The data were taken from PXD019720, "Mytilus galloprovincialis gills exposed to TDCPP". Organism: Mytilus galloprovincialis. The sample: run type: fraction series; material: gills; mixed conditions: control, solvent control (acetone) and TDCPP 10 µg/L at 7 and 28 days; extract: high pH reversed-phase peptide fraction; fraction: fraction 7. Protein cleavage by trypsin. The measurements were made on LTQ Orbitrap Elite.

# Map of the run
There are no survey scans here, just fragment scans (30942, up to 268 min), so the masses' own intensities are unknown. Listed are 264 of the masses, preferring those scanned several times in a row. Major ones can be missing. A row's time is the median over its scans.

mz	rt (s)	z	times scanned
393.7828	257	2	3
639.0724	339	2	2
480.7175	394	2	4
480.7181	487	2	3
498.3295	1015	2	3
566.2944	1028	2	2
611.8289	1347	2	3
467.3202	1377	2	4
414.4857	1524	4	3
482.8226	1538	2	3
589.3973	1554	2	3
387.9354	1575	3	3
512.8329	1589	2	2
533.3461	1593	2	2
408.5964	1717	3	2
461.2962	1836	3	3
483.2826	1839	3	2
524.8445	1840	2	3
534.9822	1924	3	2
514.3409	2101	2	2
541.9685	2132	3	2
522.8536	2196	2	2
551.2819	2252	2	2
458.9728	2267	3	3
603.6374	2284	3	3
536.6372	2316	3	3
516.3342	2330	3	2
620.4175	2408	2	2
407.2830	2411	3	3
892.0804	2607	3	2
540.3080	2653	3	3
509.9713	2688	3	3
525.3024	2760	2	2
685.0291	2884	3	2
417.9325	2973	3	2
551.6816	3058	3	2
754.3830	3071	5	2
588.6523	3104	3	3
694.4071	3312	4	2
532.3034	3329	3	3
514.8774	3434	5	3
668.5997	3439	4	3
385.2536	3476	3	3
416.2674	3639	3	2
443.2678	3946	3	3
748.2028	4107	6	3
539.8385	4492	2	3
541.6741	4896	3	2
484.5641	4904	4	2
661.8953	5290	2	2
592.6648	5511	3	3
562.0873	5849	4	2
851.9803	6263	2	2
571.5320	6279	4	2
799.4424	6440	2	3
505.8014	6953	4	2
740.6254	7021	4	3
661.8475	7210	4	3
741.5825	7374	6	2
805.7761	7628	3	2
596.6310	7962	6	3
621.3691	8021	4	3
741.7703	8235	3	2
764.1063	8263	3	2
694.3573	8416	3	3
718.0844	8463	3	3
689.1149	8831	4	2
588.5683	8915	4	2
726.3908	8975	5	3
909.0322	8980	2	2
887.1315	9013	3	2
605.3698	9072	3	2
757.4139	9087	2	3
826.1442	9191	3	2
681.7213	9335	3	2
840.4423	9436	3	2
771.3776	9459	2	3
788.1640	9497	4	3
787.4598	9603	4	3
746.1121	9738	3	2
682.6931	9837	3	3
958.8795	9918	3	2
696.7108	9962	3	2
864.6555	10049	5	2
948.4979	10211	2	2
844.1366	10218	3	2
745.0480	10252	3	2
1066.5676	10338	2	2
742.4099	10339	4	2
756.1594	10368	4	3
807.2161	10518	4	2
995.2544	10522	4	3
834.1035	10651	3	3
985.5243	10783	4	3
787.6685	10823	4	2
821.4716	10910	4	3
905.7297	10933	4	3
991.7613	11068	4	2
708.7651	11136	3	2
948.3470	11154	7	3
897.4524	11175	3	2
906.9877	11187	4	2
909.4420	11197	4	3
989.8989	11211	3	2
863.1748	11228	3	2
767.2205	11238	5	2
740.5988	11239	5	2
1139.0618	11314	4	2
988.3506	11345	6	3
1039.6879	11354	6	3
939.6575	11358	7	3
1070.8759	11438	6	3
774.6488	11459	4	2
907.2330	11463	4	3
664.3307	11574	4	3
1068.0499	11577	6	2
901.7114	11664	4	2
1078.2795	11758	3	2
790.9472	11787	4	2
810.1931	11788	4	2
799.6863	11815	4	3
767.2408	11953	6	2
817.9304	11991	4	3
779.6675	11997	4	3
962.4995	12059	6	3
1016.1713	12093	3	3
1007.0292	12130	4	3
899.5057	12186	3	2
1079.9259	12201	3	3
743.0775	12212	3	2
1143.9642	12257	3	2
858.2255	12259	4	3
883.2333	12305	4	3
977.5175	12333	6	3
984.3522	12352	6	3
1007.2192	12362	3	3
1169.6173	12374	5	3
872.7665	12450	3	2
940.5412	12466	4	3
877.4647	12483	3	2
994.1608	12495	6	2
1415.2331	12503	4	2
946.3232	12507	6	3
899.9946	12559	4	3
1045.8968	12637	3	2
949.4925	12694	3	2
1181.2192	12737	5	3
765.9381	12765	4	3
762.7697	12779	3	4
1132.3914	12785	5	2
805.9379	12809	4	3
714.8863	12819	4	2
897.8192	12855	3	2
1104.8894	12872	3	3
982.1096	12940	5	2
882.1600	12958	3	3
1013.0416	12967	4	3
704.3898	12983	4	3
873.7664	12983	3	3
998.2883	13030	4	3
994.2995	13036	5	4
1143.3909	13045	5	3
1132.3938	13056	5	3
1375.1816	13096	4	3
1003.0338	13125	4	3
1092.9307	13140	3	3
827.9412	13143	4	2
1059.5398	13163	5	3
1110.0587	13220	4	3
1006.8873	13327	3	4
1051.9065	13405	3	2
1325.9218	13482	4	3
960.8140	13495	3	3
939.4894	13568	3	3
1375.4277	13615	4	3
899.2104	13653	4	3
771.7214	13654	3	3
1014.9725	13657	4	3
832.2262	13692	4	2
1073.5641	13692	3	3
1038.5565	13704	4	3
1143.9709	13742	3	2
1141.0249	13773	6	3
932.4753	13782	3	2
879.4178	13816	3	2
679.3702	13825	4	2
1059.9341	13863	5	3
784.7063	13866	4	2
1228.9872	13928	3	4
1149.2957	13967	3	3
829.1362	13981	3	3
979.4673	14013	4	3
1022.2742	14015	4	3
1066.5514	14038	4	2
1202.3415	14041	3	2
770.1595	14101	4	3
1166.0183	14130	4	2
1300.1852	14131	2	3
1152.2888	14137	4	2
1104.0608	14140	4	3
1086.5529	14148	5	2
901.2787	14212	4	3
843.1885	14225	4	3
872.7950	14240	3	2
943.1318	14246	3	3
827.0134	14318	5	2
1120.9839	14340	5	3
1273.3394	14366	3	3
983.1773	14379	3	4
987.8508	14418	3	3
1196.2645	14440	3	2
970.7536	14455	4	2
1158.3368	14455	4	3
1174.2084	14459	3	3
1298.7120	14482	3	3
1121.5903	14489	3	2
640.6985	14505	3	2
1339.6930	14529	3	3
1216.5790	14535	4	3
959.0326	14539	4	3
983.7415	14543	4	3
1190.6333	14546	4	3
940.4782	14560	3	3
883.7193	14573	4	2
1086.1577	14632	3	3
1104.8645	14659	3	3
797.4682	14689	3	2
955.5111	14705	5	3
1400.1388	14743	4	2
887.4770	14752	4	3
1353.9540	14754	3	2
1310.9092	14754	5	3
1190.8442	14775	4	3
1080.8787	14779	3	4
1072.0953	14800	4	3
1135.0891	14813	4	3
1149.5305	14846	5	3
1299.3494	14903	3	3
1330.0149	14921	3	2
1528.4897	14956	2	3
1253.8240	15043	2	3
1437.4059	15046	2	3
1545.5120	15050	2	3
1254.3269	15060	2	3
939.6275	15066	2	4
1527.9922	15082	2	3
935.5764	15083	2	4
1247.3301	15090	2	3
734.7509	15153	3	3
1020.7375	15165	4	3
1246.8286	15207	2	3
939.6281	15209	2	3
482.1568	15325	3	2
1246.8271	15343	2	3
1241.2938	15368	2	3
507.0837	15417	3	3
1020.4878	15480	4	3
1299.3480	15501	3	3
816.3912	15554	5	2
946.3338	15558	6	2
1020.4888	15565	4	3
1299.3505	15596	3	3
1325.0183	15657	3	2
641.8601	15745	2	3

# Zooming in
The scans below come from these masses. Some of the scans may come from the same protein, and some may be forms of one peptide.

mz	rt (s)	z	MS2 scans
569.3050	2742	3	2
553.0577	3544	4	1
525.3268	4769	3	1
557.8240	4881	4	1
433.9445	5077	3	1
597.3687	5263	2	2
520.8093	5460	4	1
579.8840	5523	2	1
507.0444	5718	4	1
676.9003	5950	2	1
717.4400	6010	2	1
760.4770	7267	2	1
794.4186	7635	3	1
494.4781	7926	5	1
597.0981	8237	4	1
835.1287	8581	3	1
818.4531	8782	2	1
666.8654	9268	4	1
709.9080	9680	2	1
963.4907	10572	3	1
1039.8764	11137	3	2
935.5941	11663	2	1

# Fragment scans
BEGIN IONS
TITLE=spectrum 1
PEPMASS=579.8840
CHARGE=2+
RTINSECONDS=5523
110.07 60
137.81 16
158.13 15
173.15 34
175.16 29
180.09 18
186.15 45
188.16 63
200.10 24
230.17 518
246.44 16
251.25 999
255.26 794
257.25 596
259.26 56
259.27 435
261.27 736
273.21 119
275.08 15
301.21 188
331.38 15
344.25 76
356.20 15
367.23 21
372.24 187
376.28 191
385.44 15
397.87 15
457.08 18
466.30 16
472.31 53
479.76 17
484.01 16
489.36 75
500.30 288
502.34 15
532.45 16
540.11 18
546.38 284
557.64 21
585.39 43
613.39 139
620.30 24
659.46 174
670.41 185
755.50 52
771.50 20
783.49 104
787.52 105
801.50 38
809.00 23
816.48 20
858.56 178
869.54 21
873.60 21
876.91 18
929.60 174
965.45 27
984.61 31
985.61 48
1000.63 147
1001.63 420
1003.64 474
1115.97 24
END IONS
Ions assigned: 230.17: cleaved tag, 273.21: a1, 301.21: b1, 344.25: a2, 372.24: b2, 376.28: y1, 472.31: a3, 489.36: y2, 500.30: b3, 546.38: y3, 585.39: a4, 613.39: b4, 659.46: y4, 670.41: b5, 755.50: a6, 783.49: b6, 787.52: y5, 858.56: y6
Proposed sequence: [TMT6plex]-AAQLGLK[TMT6plex] (confidence 99%)
Source protein: Dihydrolipoyl dehydrogenase (MGAL_10B044191, A0A8B6DQH5)

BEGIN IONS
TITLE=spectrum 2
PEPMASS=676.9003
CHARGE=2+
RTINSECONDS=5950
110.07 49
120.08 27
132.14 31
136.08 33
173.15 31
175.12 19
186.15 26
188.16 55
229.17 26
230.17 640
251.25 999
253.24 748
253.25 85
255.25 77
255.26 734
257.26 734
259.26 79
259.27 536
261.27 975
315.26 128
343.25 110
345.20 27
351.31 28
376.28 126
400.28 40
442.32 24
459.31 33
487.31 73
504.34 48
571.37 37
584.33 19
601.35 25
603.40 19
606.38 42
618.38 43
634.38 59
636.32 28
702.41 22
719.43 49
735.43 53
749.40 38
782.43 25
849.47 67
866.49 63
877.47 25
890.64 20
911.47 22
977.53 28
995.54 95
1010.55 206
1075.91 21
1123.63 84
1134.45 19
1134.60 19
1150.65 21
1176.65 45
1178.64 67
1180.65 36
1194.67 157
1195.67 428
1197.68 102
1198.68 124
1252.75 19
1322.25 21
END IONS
Ions assigned: 120.08: F immonium, 230.17: cleaved tag, 315.26: a1, 343.25: b1, 376.28: y1, 400.28: b2, 459.31: a3, 487.31: b3, 504.34: y2, 601.35: y3-NH3, 606.38: a4, 618.38: y3, 634.38: b4, 719.43: y4, 735.43: b5, 849.47: b6, 866.49: y5, 977.53: b7, 1010.55: y7
Proposed sequence: [TMT6plex]-LGSFTNQK[TMT6plex] (confidence 90%)
Source protein: NADPH-ferrihemoprotein reductase (MGAL_10B064900, A0A8B6F0F2)

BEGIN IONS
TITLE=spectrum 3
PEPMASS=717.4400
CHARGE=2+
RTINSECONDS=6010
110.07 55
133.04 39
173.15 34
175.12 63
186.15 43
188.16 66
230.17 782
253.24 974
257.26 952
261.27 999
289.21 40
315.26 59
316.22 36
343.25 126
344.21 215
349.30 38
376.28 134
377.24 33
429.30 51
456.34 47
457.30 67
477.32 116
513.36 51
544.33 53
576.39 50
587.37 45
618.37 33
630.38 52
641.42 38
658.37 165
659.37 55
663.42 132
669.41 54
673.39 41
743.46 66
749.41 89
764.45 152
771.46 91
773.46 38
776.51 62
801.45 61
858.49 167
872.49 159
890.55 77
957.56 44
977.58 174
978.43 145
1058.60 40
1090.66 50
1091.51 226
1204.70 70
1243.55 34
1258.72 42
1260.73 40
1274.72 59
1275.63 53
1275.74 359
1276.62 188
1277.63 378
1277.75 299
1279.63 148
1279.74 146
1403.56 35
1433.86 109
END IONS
Ions assigned: 230.17: cleaved tag, 316.22: a1, 344.21: b1, 376.28: y1, 429.30: a2, 457.30: b2, 477.32: y2, 544.33: b3, 576.39: y3, 630.38: a4, 658.37: b4, 663.42: y4, 743.46: a5, 771.46: b5, 776.51: y5, 858.49: b6, 890.55: y6, 957.56: b7, 977.58: y7, 1058.60: b8, 1090.66: y8
Proposed sequence: [TMT6plex]-NISNISVTK[TMT6plex] (confidence 99%)
Source protein: Myosin VII (MGAL_10B075869, A0A8B6F9S7)

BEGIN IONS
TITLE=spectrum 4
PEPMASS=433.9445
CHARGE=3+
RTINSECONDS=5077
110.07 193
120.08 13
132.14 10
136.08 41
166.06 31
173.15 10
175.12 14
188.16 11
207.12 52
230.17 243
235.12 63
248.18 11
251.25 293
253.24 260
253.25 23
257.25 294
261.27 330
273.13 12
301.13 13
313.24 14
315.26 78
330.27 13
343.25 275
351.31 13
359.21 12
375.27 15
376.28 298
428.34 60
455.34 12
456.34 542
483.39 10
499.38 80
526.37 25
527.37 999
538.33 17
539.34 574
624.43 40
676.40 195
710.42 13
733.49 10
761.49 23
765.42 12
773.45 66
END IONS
Ions assigned: 110.07: H immonium, 136.08: Y immonium, 207.12: PH-CO internal, 230.17: cleaved tag, 235.12: PH internal, 273.13: HY-CO internal, 301.13: HY internal, 315.26: a1, 343.25: b1, 376.28: y1, 428.34: a2, 456.34: b2, 499.38: a3, 527.37: b3, 539.34: y2, 624.43: b4, 676.40: y3, 733.49: a5, 761.49: b5, 773.45: y4
Proposed sequence: [TMT6plex]-LLAPHYK[TMT6plex] (confidence 99%)
Source protein: 26S proteasome non-ATPase regulatory subunit 6 (MGAL_10B040323, A0A8B6GPF1)

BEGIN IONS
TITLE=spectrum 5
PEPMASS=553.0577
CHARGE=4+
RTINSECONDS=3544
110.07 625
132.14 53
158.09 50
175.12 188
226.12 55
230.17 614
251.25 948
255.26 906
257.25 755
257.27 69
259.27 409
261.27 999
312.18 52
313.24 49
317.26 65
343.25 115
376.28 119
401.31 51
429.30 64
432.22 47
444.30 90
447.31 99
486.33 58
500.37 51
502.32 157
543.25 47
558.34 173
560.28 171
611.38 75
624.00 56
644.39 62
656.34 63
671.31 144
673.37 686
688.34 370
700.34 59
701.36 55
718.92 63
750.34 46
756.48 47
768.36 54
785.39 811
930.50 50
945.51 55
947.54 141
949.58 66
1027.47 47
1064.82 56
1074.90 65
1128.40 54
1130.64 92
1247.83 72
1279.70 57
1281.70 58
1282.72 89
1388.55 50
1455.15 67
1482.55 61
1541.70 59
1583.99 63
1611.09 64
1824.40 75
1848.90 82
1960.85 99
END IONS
Ions assigned: 110.07: H immonium, 158.09: y1-NH3, 175.12: y1, 230.17: cleaved tag, 343.25: b1, 432.22: y3, 444.30: b2, 502.32: SGK[TMT6plex] internal, 543.25: y4-NH3, 558.34: b3, 560.28: y4, 644.39: b8^2, 656.34: b4-NH3, 671.31: y5-NH3, 673.37: b4, 688.34: y5, 768.36: y6-NH3, 785.39: y6, 930.50: b7, 1279.70: y8
Proposed sequence: [TMT6plex]-LTNDLSGK[TMT6plex]HPQQQER (confidence 99%)
Source protein: Metabotropic glutamate receptor 2/3 (MGAL_10B023815, A0A8B6FUF6)

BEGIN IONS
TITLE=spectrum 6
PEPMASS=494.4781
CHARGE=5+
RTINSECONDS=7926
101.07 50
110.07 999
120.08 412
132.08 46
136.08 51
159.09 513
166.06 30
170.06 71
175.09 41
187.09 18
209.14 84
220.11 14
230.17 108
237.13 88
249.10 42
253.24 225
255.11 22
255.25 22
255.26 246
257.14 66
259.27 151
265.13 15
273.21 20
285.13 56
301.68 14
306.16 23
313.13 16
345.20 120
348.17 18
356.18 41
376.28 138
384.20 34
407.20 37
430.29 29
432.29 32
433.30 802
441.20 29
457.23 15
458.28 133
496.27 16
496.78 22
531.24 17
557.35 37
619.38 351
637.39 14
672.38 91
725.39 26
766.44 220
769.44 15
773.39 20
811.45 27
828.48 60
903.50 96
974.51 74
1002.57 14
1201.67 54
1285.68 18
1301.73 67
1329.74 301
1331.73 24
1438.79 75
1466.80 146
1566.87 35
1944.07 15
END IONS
Ions assigned: 101.07: Q immonium, 110.07: H immonium, 120.08: F immonium, 136.08: Y immonium, 159.09: W immonium, 209.14: HV-CO internal, 230.17: cleaved tag, 237.13: HV internal, 257.14: HF-CO internal, 285.13: HF internal, 301.68: y3-NH3^2, 345.20: b1, 376.28: y1, 384.20: VHF internal, 430.29: a2, 433.30: y2, 458.28: b2, 496.27: b6^2, 557.35: b3, 619.38: y3, 672.38: b4, 725.39: b10-NH3^2, 766.44: y4, 811.45: b5-NH3, 828.48: b5, 903.50: y5, 974.51: b6-NH3, 1002.57: y6, 1201.67: b8, 1329.74: b9, 1438.79: a10, 1466.80: b10
Proposed sequence: [TMT6plex]-DLVDRYPLQHVHFWGK[TMT6plex] (confidence 99%)
Source protein: Radial spoke head protein 4A (MGAL_10B056313, A0A8B6FT60)

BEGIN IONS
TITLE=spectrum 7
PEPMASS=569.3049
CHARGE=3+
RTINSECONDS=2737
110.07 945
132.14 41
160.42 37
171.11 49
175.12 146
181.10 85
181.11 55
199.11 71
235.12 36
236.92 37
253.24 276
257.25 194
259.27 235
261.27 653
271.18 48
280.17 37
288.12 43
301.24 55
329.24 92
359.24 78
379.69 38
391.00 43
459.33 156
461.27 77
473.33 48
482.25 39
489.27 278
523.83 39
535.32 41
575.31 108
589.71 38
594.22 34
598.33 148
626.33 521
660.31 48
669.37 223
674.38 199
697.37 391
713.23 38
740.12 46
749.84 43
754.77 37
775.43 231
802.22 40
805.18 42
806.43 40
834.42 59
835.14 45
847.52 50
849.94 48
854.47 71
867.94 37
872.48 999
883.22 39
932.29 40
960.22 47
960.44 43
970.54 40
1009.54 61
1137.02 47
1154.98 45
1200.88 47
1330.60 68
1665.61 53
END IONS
Ions assigned: 110.07: H immonium, 171.11: PT-CO internal, 175.12: y1, 181.10: PT-H2O internal, 199.11: PT internal, 235.12: HP internal, 271.18: y2-NH3, 288.12: SEA internal, 301.24: a1, 329.24: b1, 359.24: y3, 461.27: a2, 489.27: b2, 575.31: y5, 598.33: a3, 626.33: b3, 669.37: a4, 674.38: y6, 697.37: b4, 775.43: y7, 806.43: a5, 834.42: b5, 854.47: y8-H2O, 872.48: y8, 1009.54: y9
Proposed sequence: [TMT6plex]-VC[Carbamidomethyl]HAHPTVSEALR (confidence 99%)
Source protein: Dihydrolipoyl dehydrogenase (MGAL_10B044191, A0A8B6DQH5)

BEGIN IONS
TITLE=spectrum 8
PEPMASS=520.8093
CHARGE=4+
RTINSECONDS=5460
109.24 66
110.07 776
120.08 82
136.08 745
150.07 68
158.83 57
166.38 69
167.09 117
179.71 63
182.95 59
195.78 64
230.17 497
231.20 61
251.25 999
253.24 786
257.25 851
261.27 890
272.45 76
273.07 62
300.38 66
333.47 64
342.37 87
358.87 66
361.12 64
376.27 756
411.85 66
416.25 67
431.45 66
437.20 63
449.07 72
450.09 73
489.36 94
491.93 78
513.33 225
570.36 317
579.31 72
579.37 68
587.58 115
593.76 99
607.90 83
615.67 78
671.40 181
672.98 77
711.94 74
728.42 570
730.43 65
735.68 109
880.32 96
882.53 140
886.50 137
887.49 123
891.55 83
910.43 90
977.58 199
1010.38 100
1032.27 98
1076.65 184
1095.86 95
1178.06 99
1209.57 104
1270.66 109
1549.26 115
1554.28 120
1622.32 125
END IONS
Ions assigned: 110.07: H immonium, 120.08: F immonium, 136.08: Y immonium, 230.17: cleaved tag, 376.27: y1, 513.33: y2, 570.36: y3, 671.40: y4, 728.42: y5, 977.58: b4, 1076.65: b5
Proposed sequence: [TMT6plex]-K[TMT6plex]FENVYIGTGHK[TMT6plex] (confidence 99%)
Source protein: Radial spoke head protein 4A (MGAL_10B056313, A0A8B6FT60)

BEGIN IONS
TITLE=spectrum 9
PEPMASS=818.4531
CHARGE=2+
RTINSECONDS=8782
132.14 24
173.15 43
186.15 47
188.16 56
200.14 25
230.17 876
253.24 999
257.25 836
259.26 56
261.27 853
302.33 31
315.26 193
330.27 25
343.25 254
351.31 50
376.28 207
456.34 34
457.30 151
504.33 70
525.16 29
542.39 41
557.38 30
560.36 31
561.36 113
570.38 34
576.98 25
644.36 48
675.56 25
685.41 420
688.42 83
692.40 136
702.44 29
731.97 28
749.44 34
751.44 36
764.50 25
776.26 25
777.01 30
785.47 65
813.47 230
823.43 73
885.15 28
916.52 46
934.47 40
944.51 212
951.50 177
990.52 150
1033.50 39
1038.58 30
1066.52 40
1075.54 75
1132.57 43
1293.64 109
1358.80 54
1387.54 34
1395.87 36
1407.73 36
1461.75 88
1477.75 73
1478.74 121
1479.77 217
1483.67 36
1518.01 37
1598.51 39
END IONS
Ions assigned: 230.17: cleaved tag, 315.26: a1, 343.25: b1, 376.28: y1, 457.30: b2, 504.33: y2, 542.39: a3, 561.36: y3, 570.38: b3, 685.41: b4, 692.40: y4, 785.47: a5, 813.47: b5, 823.43: y5, 934.47: y6-NH3, 944.51: b6, 951.50: y6, 1066.52: y7, 1075.54: b7, 1132.57: b8, 1293.64: y9
Proposed sequence: [TMT6plex]-LNLDQMMGQK[TMT6plex] (confidence 99%)
Source protein: Dihydrolipoyl dehydrogenase (MGAL_10B044191, A0A8B6DQH5)

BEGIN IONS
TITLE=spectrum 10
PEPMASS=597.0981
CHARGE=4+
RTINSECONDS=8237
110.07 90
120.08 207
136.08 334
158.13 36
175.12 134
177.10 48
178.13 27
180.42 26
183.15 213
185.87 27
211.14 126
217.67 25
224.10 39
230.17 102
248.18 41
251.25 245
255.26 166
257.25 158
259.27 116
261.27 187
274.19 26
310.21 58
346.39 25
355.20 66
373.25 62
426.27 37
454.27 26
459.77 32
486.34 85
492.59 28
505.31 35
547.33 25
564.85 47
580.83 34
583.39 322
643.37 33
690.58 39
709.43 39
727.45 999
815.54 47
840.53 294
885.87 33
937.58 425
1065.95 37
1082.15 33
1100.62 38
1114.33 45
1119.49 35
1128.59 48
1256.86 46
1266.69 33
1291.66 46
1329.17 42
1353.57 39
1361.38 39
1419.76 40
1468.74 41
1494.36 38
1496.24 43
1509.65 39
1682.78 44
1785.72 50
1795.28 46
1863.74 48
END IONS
Ions assigned: 110.07: H immonium, 120.08: F immonium, 136.08: Y immonium, 175.12: y1, 183.15: PI-CO internal, 211.14: PI internal, 230.17: cleaved tag, 274.19: y2, 310.21: PLV internal, 355.20: PIGS internal, 373.25: y3, 486.34: y4, 505.31: b5^2, 583.39: y5, 643.37: b7^2, 709.43: y7-H2O, 727.45: y7, 815.54: b3, 840.53: y8, 937.58: y9
Proposed sequence: [TMT6plex]-DK[TMT6plex]LHGFEYPIGSPLVVR (confidence 99%)
Source protein: RRM domain-containing protein (MGAL_10B062529, A0A8B6EXY4)

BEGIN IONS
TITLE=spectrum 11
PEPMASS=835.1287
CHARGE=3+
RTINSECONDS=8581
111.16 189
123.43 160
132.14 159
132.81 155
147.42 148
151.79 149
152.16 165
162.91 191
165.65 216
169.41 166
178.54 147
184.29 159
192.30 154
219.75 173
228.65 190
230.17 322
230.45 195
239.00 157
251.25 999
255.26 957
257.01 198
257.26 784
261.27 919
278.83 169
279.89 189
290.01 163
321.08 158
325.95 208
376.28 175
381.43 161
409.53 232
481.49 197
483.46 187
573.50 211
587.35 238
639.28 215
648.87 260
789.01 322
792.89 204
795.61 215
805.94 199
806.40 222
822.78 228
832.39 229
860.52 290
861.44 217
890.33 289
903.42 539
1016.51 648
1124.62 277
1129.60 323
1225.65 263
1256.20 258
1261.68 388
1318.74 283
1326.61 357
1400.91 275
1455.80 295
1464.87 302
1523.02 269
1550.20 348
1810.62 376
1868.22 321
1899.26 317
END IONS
Ions assigned: 230.17: cleaved tag, 832.39: y8, 860.52: b4, 903.42: y9, 1016.51: y10, 1129.60: y11, 1225.65: y12-NH3, 1261.68: b7
Proposed sequence: [TMT6plex]-GK[TMT6plex]TDIC[Carbamidomethyl]QLLLANGADVNSR (confidence 80%)
Source protein: MYND-type domain-containing protein (MGAL_10B064000, A0A8B6CW59), if the peptide is right

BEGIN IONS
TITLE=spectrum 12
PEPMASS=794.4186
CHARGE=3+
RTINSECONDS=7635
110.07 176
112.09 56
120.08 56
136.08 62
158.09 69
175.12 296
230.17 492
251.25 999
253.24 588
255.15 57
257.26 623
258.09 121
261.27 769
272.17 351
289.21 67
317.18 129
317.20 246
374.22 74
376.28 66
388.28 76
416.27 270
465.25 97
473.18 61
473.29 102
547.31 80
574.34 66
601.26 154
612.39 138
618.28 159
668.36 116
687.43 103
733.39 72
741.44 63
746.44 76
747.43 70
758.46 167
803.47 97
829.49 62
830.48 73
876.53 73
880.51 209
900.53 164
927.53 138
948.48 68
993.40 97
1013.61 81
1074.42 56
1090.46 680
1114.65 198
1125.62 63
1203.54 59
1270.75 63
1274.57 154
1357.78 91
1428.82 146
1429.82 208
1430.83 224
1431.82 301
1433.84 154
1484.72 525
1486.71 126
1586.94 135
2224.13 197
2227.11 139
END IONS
Ions assigned: 112.09: R-NH3 immonium, 158.09: y1-NH3, 175.12: y1, 230.17: cleaved tag, 289.21: a1, 317.20: b1, 388.28: a2, 416.27: b2, 473.18: PC[Carbamidomethyl]NT internal, 601.26: y4-NH3, 612.39: b4, 618.28: y4, 741.44: b5, 880.51: b6-NH3, 993.40: y7, 1090.46: y8, 1203.54: y9, 1274.57: y10, 1484.72: y12
Proposed sequence: [TMT6plex]-SVPVERPLAIPC[Carbamidomethyl]NTPC[Carbamidomethyl]WR (confidence 99%)
Source protein: Telomerase protein component 1 (MGAL_10B058065, A0A8B6GUY8)

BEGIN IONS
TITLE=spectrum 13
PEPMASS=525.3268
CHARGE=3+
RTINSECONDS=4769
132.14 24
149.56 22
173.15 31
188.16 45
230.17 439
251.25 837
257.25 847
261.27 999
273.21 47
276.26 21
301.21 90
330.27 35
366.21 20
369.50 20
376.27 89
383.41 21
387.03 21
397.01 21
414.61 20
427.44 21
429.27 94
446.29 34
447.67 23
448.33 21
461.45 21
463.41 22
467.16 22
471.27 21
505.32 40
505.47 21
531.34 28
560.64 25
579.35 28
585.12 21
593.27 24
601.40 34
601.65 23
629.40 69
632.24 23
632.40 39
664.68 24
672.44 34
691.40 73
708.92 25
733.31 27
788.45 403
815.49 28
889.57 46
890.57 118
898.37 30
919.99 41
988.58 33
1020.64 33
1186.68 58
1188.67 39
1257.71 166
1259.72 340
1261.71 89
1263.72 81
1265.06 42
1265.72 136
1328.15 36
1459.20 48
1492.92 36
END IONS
Ions assigned: 230.17: cleaved tag, 273.21: a1, 301.21: b1, 376.27: y1, 429.27: b2, 505.32: y2, 691.40: y3, 788.45: y4
Proposed sequence: [TMT6plex]-AQK[TMT6plex]PWEK[TMT6plex] (confidence 90%)
Source protein: Protein kinase C and casein kinase substrate in neurons protein (MGAL_10B024475, A0A8B6CA66)

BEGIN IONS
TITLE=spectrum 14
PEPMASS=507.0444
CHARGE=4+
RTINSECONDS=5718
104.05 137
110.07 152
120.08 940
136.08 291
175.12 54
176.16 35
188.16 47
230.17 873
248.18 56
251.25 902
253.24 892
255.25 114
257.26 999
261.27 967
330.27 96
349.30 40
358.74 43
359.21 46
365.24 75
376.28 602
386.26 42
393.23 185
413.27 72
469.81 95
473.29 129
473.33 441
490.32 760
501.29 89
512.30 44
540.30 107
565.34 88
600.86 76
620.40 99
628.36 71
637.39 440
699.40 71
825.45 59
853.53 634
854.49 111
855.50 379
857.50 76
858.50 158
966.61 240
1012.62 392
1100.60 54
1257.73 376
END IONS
Ions assigned: 104.05: M immonium, 110.07: H immonium, 120.08: F immonium, 136.08: Y immonium, 230.17: cleaved tag, 358.74: b2^2, 359.21: b1, 376.28: y1, 473.29: y2-NH3, 490.32: y2, 565.34: b5^2, 600.86: b6^2, 637.39: y3, 825.45: y5, 853.53: b3, 966.61: b4, 1257.73: b7
Proposed sequence: [TMT6plex]-EK[TMT6plex]HIYAGMFNK[TMT6plex] (confidence 99%)
Source protein: FK506-binding protein 4/5 (MGAL_10B038088, A0A8B6G5C9)

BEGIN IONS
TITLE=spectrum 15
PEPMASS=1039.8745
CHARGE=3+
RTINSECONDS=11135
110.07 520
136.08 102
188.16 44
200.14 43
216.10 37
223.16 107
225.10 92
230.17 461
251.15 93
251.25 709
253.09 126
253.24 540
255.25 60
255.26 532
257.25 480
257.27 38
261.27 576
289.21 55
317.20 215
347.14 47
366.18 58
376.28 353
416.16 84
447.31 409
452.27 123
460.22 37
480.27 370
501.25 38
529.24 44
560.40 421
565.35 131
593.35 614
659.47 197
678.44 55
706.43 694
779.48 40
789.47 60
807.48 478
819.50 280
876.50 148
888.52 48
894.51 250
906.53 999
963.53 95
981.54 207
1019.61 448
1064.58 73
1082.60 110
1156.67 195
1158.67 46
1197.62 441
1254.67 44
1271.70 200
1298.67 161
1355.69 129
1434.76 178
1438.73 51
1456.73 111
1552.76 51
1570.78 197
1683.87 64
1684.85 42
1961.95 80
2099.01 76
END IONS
Ions assigned: 110.07: H immonium, 136.08: Y immonium, 216.10: TN internal, 223.16: HL-CO internal, 225.10: DH-CO internal, 230.17: cleaved tag, 251.15: HL internal, 253.09: DH internal, 289.21: a1, 317.20: b1, 347.14: SC[Carbamidomethyl]V internal, 366.18: DHL internal, 376.28: y1, 416.16: YDH internal, 447.31: y2, 452.27: a2, 460.22: LSC[Carbamidomethyl]V internal, 480.27: b2, 529.24: LYDH internal, 560.40: y3, 565.35: a3, 593.35: b3, 659.47: y4, 678.44: a4, 706.43: b4, 779.48: a5, 789.47: b5-H2O, 807.48: b5, 819.50: y5, 876.50: b6-H2O, 888.52: y6-H2O, 894.51: b6, 906.53: y6, 963.53: b7-H2O, 981.54: b7, 1019.61: y7, 1064.58: b8-H2O, 1082.60: b8, 1156.67: y8, 1197.62: b9, 1254.67: y9-NH3, 1271.70: y9, 1298.67: b10, 1355.69: b11, 1434.76: y10, 1438.73: b12-H2O, 1456.73: b12, 1552.76: b13-H2O, 1570.78: b13, 1683.87: b14, 1961.95: b16, 2099.01: b17
Proposed sequence: [TMT6plex]-SYLLTSSTDTGTNLYDHLSC[Carbamidomethyl]VLAK[TMT6plex] (confidence 99%)
Source protein: Radial spoke head protein 4A (MGAL_10B056313, A0A8B6FT60)

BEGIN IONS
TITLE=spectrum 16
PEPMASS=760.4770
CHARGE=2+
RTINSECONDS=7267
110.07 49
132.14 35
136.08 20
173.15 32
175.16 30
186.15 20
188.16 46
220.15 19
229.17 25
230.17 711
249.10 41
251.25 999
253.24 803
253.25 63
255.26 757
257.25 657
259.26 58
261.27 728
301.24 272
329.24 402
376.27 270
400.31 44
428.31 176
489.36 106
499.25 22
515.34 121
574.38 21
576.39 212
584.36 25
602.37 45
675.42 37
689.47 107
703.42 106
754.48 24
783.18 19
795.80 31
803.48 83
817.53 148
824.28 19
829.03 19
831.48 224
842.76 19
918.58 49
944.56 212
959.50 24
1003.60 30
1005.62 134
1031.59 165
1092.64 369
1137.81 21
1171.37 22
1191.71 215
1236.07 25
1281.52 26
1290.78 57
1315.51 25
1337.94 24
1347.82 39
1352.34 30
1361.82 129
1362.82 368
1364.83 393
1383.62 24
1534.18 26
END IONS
Ions assigned: 230.17: cleaved tag, 301.24: a1, 329.24: b1, 376.27: y1, 400.31: a2, 428.31: b2, 489.36: y2, 515.34: b3, 574.38: a4, 576.39: y3, 584.36: b4-H2O, 602.37: b4, 675.42: a5, 689.47: y4, 703.42: b5, 803.48: a7, 817.53: y6, 831.48: b7, 918.58: y7, 944.56: b8, 1003.60: a9, 1005.62: y8, 1031.59: b9, 1092.64: y9, 1191.71: y10
Proposed sequence: [TMT6plex]-VVSSTGALSLK[TMT6plex] (confidence 99%)
Source protein: Dihydrolipoyl dehydrogenase (MGAL_10B044191, A0A8B6DQH5)

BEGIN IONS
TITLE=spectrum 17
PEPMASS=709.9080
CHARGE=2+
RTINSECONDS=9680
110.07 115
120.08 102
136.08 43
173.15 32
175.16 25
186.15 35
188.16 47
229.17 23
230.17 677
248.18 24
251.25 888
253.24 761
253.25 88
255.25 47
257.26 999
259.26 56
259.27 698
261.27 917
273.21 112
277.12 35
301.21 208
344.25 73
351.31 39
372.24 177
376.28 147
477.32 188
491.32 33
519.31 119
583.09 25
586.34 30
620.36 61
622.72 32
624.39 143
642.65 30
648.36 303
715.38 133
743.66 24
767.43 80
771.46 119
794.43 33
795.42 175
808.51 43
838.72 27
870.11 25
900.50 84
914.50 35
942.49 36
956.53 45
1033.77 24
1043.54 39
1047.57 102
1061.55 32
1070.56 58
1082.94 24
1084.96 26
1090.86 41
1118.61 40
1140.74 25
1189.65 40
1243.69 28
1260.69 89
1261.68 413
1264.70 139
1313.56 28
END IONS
Ions assigned: 120.08: F immonium, 230.17: cleaved tag, 273.21: a1, 301.21: b1, 344.25: a2, 372.24: b2, 376.28: y1, 477.32: y2, 491.32: a3, 519.31: b3, 620.36: a4, 624.39: y3, 648.36: b4, 767.43: a5, 771.46: y4, 795.42: b5, 900.50: y5, 914.50: a6, 942.49: b6, 1043.54: b7, 1047.57: y6, 1118.61: y7
Proposed sequence: [TMT6plex]-AAFEFFTK[TMT6plex] (confidence 99%)
Source protein: Xylose isomerase (MGAL_10B043356, A0A8B6FK68)

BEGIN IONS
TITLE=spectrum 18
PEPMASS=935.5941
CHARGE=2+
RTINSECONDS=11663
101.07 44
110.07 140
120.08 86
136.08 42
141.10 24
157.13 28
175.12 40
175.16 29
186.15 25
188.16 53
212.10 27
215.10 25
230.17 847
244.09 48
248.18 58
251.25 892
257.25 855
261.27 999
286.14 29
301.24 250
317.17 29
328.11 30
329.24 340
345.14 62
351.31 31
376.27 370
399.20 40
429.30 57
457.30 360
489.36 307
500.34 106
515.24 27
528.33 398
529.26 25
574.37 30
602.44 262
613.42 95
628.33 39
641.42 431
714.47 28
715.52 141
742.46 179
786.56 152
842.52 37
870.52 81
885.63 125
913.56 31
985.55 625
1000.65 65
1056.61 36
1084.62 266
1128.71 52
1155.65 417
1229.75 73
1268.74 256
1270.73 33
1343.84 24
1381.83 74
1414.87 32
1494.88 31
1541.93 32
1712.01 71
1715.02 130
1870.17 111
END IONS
Ions assigned: 101.07: Q immonium, 215.10: DV internal, 230.17: cleaved tag, 244.09: QD internal, 286.14: DVA internal, 301.24: a1, 329.24: b1, 345.14: TQD internal, 376.27: y1, 429.30: a2, 457.30: b2, 489.36: y2, 500.34: a3, 528.33: b3, 602.44: y3, 613.42: a4, 641.42: b4, 714.47: a5, 715.52: y4, 742.46: b5, 786.56: y5, 842.52: a6, 870.52: b6, 885.63: y6, 985.55: b7, 1000.65: y7, 1084.62: b8, 1128.71: y8, 1155.65: b9, 1268.74: b10, 1381.83: b11, 1541.93: y12, 1870.17: parent
Proposed sequence: [TMT6plex]-VQALTQDVALIIK[TMT6plex] (confidence 99%)
Source protein: La-related protein 1 (MGAL_10B061998, A0A8B6CGM4)

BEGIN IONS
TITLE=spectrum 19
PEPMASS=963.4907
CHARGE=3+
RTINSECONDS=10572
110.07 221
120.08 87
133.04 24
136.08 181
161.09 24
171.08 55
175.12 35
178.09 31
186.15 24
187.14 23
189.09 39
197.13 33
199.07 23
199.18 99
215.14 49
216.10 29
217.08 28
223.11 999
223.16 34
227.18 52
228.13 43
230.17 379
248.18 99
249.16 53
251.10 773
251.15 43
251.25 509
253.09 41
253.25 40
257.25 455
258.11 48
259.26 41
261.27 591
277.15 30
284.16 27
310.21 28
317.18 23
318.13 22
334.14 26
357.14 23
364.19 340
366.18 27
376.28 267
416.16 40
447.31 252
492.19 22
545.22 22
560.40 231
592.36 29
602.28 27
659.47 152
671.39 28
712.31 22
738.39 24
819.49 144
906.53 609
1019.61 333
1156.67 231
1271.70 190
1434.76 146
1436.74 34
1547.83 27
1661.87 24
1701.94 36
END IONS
Against scan 15, the neutral mass is about 229.15 Da lighter. Shared peaks include scan 15's y3, y4, y5, y6, y7, y8, y9 and y10.
Ions assigned: 110.07: H immonium, 133.04: C(cam) immonium, 136.08: Y immonium, 161.09: TS-CO internal, 171.08: TS-H2O internal, 187.14: LT-CO internal, 189.09: TS internal, 197.13: LT-H2O internal, 199.07: TD-H2O internal, 199.18: LL-CO internal, 215.14: LT internal, 216.10: TN internal, 217.08: TD internal, 223.11: a2, 223.16: HL-CO internal, 227.18: LL internal, 228.13: NL internal, 230.17: cleaved tag, 249.16: YL-CO internal, 251.10: b2, 251.15: HL internal, 253.09: DH internal, 277.15: YL internal, 318.13: TDT internal, 364.19: b3, 366.18: DHL internal, 376.28: y1, 416.16: YDH internal, 447.31: y2, 560.40: y3, 659.47: y4, 819.49: y5, 906.53: y6, 1019.61: y7, 1156.67: y8, 1271.70: y9, 1434.76: y10, 1547.83: y11
Proposed sequence: SYLLTSSTDTGTNLYDHLSC[Carbamidomethyl]VLAK[TMT6plex] (confidence 99%)
Source protein: Radial spoke head protein 4A (MGAL_10B056313, A0A8B6FT60)

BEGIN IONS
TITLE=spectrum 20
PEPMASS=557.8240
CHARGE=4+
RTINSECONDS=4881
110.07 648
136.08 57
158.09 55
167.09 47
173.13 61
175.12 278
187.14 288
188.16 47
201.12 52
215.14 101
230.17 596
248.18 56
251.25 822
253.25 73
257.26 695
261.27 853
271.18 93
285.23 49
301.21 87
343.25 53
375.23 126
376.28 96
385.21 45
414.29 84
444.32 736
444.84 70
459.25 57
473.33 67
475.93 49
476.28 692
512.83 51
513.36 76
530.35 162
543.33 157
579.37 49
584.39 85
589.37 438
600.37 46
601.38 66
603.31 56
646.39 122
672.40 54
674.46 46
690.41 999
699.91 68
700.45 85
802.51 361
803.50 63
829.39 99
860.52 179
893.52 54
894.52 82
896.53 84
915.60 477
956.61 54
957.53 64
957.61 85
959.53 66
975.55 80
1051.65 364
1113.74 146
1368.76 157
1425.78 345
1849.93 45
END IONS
Ions assigned: 110.07: H immonium, 158.09: y1-NH3, 173.13: SI-CO internal, 175.12: y1, 187.14: IT-CO internal, 201.12: SI internal, 215.14: IT internal, 230.17: cleaved tag, 271.18: y2-NH3, 375.23: y3, 459.25: y4-NH3, 475.93: b9^3, 476.28: y4, 589.37: y5, 672.40: y6-H2O, 674.46: b2, 690.41: y6, 802.51: b3, 803.50: y7, 860.52: y8, 915.60: b4, 957.53: y9-H2O, 975.55: y9, 1368.76: b8, 1425.78: b9
Proposed sequence: [TMT6plex]-K[TMT6plex]SQLHSNDGITITSIR (confidence 99%)
Source protein: Protein kinase C and casein kinase substrate in neurons protein (MGAL_10B024475, A0A8B6CA66)

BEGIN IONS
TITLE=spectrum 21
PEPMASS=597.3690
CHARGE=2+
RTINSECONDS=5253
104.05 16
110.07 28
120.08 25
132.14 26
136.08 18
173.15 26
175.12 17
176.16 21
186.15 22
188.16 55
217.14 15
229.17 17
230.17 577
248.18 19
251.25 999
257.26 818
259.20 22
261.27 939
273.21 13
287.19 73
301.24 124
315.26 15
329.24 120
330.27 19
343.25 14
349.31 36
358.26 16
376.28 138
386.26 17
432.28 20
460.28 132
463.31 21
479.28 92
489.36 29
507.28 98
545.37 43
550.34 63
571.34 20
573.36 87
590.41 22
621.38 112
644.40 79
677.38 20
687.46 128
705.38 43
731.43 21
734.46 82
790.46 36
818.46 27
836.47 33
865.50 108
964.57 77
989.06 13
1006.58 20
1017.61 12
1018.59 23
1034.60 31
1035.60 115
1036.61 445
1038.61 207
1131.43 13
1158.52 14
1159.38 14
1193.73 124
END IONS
Ions assigned: 104.05: M immonium, 230.17: cleaved tag, 301.24: a1, 329.24: b1, 358.26: y1-H2O, 376.28: y1, 432.28: a2, 460.28: b2, 463.31: y2, 545.37: a3, 550.34: y3, 573.36: b3, 621.38: y4, 644.40: b4, 731.43: b5, 734.46: y5, 818.46: b6, 865.50: y6, 1193.73: parent
Proposed sequence: [TMT6plex]-VMIASSK[TMT6plex] (confidence 99%)
Source protein: RRM domain-containing protein (MGAL_10B062529, A0A8B6EXY4)

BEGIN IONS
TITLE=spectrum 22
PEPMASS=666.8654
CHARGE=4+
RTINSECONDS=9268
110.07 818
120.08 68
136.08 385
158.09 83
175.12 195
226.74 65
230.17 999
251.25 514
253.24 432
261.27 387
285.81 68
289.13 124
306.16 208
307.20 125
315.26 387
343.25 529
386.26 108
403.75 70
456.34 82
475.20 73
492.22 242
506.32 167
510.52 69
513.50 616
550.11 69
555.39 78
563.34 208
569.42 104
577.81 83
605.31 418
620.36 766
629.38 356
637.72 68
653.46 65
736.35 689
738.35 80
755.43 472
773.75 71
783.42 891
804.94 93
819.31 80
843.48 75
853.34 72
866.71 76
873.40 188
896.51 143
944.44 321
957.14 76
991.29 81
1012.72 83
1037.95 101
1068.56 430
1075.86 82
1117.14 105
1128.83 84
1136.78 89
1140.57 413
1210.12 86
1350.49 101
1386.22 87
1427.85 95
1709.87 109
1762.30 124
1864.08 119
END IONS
Ions assigned: 110.07: H immonium, 136.08: Y immonium, 158.09: y1-NH3, 175.12: y1, 230.17: cleaved tag, 289.13: y2-NH3, 306.16: y2, 315.26: a1, 343.25: b1, 475.20: y4-NH3, 492.22: y4, 506.32: b2, 563.34: b3, 605.31: y5, 620.36: b4, 629.38: GDVK[TMT6plex] internal, 653.46: VK[TMT6plex]PV internal, 736.35: y6, 755.43: a5, 783.42: b5, 873.40: y7, 896.51: b6, 944.44: y8, 1068.56: b8, 1140.57: y10
Proposed sequence: [TMT6plex]-IYGGYIGDVK[TMT6plex]PVAHMIGEMR (confidence 99%)
Source protein: TNF ligand-like 1 (A0A0C5PIY0)

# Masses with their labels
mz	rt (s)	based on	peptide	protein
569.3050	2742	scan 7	[TMT6plex]-VC[Carbamidomethyl]HAHPTVSEALR	Dihydrolipoyl dehydrogenase (A0A8B6DQH5)
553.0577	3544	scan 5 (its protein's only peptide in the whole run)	[TMT6plex]-LTNDLSGK[TMT6plex]HPQQQER	Metabotropic glutamate receptor 2/3 (A0A8B6FUF6) (rests on one peptide)
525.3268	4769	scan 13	[TMT6plex]-AQK[TMT6plex]PWEK[TMT6plex]	Protein kinase C and casein kinase substrate in neurons protein (A0A8B6CA66)
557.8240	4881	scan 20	[TMT6plex]-K[TMT6plex]SQLHSNDGITITSIR	Protein kinase C and casein kinase substrate in neurons protein (A0A8B6CA66)
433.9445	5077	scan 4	[TMT6plex]-LLAPHYK[TMT6plex]	26S proteasome non-ATPase regulatory subunit 6 (A0A8B6GPF1)
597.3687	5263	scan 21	[TMT6plex]-VMIASSK[TMT6plex]	RRM domain-containing protein (A0A8B6EXY4)
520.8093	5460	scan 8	[TMT6plex]-K[TMT6plex]FENVYIGTGHK[TMT6plex]	Radial spoke head protein 4A (A0A8B6FT60)
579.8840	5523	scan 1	[TMT6plex]-AAQLGLK[TMT6plex]	Dihydrolipoyl dehydrogenase (A0A8B6DQH5)
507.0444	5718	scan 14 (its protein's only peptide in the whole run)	[TMT6plex]-EK[TMT6plex]HIYAGMFNK[TMT6plex]	FK506-binding protein 4/5 (A0A8B6G5C9) (rests on one peptide)
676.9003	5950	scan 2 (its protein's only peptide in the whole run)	[TMT6plex]-LGSFTNQK[TMT6plex]	NADPH-ferrihemoprotein reductase (A0A8B6F0F2) (rests on one peptide)
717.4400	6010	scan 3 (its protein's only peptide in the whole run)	[TMT6plex]-NISNISVTK[TMT6plex]	Myosin VII (A0A8B6F9S7) (rests on one peptide)
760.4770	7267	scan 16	[TMT6plex]-VVSSTGALSLK[TMT6plex]	Dihydrolipoyl dehydrogenase (A0A8B6DQH5)
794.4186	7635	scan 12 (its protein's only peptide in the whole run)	[TMT6plex]-SVPVERPLAIPC[Carbamidomethyl]NTPC[Carbamidomethyl]WR	Telomerase protein component 1 (A0A8B6GUY8) (rests on one peptide)
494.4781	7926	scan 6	[TMT6plex]-DLVDRYPLQHVHFWGK[TMT6plex]	Radial spoke head protein 4A (A0A8B6FT60)
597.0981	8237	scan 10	[TMT6plex]-DK[TMT6plex]LHGFEYPIGSPLVVR	RRM domain-containing protein (A0A8B6EXY4)
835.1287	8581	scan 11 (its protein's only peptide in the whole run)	[TMT6plex]-GK[TMT6plex]TDIC[Carbamidomethyl]QLLLANGADVNSR (uncertain)	MYND-type domain-containing protein (A0A8B6CW59), if the peptide is right (rests on one peptide)
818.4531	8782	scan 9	[TMT6plex]-LNLDQMMGQK[TMT6plex]	Dihydrolipoyl dehydrogenase (A0A8B6DQH5)
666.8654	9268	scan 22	[TMT6plex]-IYGGYIGDVK[TMT6plex]PVAHMIGEMR	TNF ligand-like 1 (A0A0C5PIY0)
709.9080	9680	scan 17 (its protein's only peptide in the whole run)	[TMT6plex]-AAFEFFTK[TMT6plex]	Xylose isomerase (A0A8B6FK68) (rests on one peptide)
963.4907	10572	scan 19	SYLLTSSTDTGTNLYDHLSC[Carbamidomethyl]VLAK[TMT6plex]	Radial spoke head protein 4A (A0A8B6FT60)
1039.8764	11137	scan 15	[TMT6plex]-SYLLTSSTDTGTNLYDHLSC[Carbamidomethyl]VLAK[TMT6plex]	Radial spoke head protein 4A (A0A8B6FT60)
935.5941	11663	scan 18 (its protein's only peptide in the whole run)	[TMT6plex]-VQALTQDVALIIK[TMT6plex]	La-related protein 1 (A0A8B6CGM4) (rests on one peptide)

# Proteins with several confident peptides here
- Scans 1, 7, 9 and 16: 4 peptides of Dihydrolipoyl dehydrogenase (MGAL_10B044191, A0A8B6DQH5). These scans cover residues 56-62, 114-123, 196-206 and 478-490 of its 504 residues.
- Scans 6, 8, 15 and 19: 3 peptides of Radial spoke head protein 4A (MGAL_10B056313, A0A8B6FT60). These scans cover residues 24-47, 150-165 and 455-466 of its 528 residues.
- Scans 10 and 21: 2 peptides of RRM domain-containing protein (MGAL_10B062529, A0A8B6EXY4). These scans cover residues 97-103 and 350-366 of its 543 residues.
- Scans 13 and 20: 2 peptides of Protein kinase C and casein kinase substrate in neurons protein (MGAL_10B024475, A0A8B6CA66). These scans cover residues 136-142 and 312-327 of its 581 residues.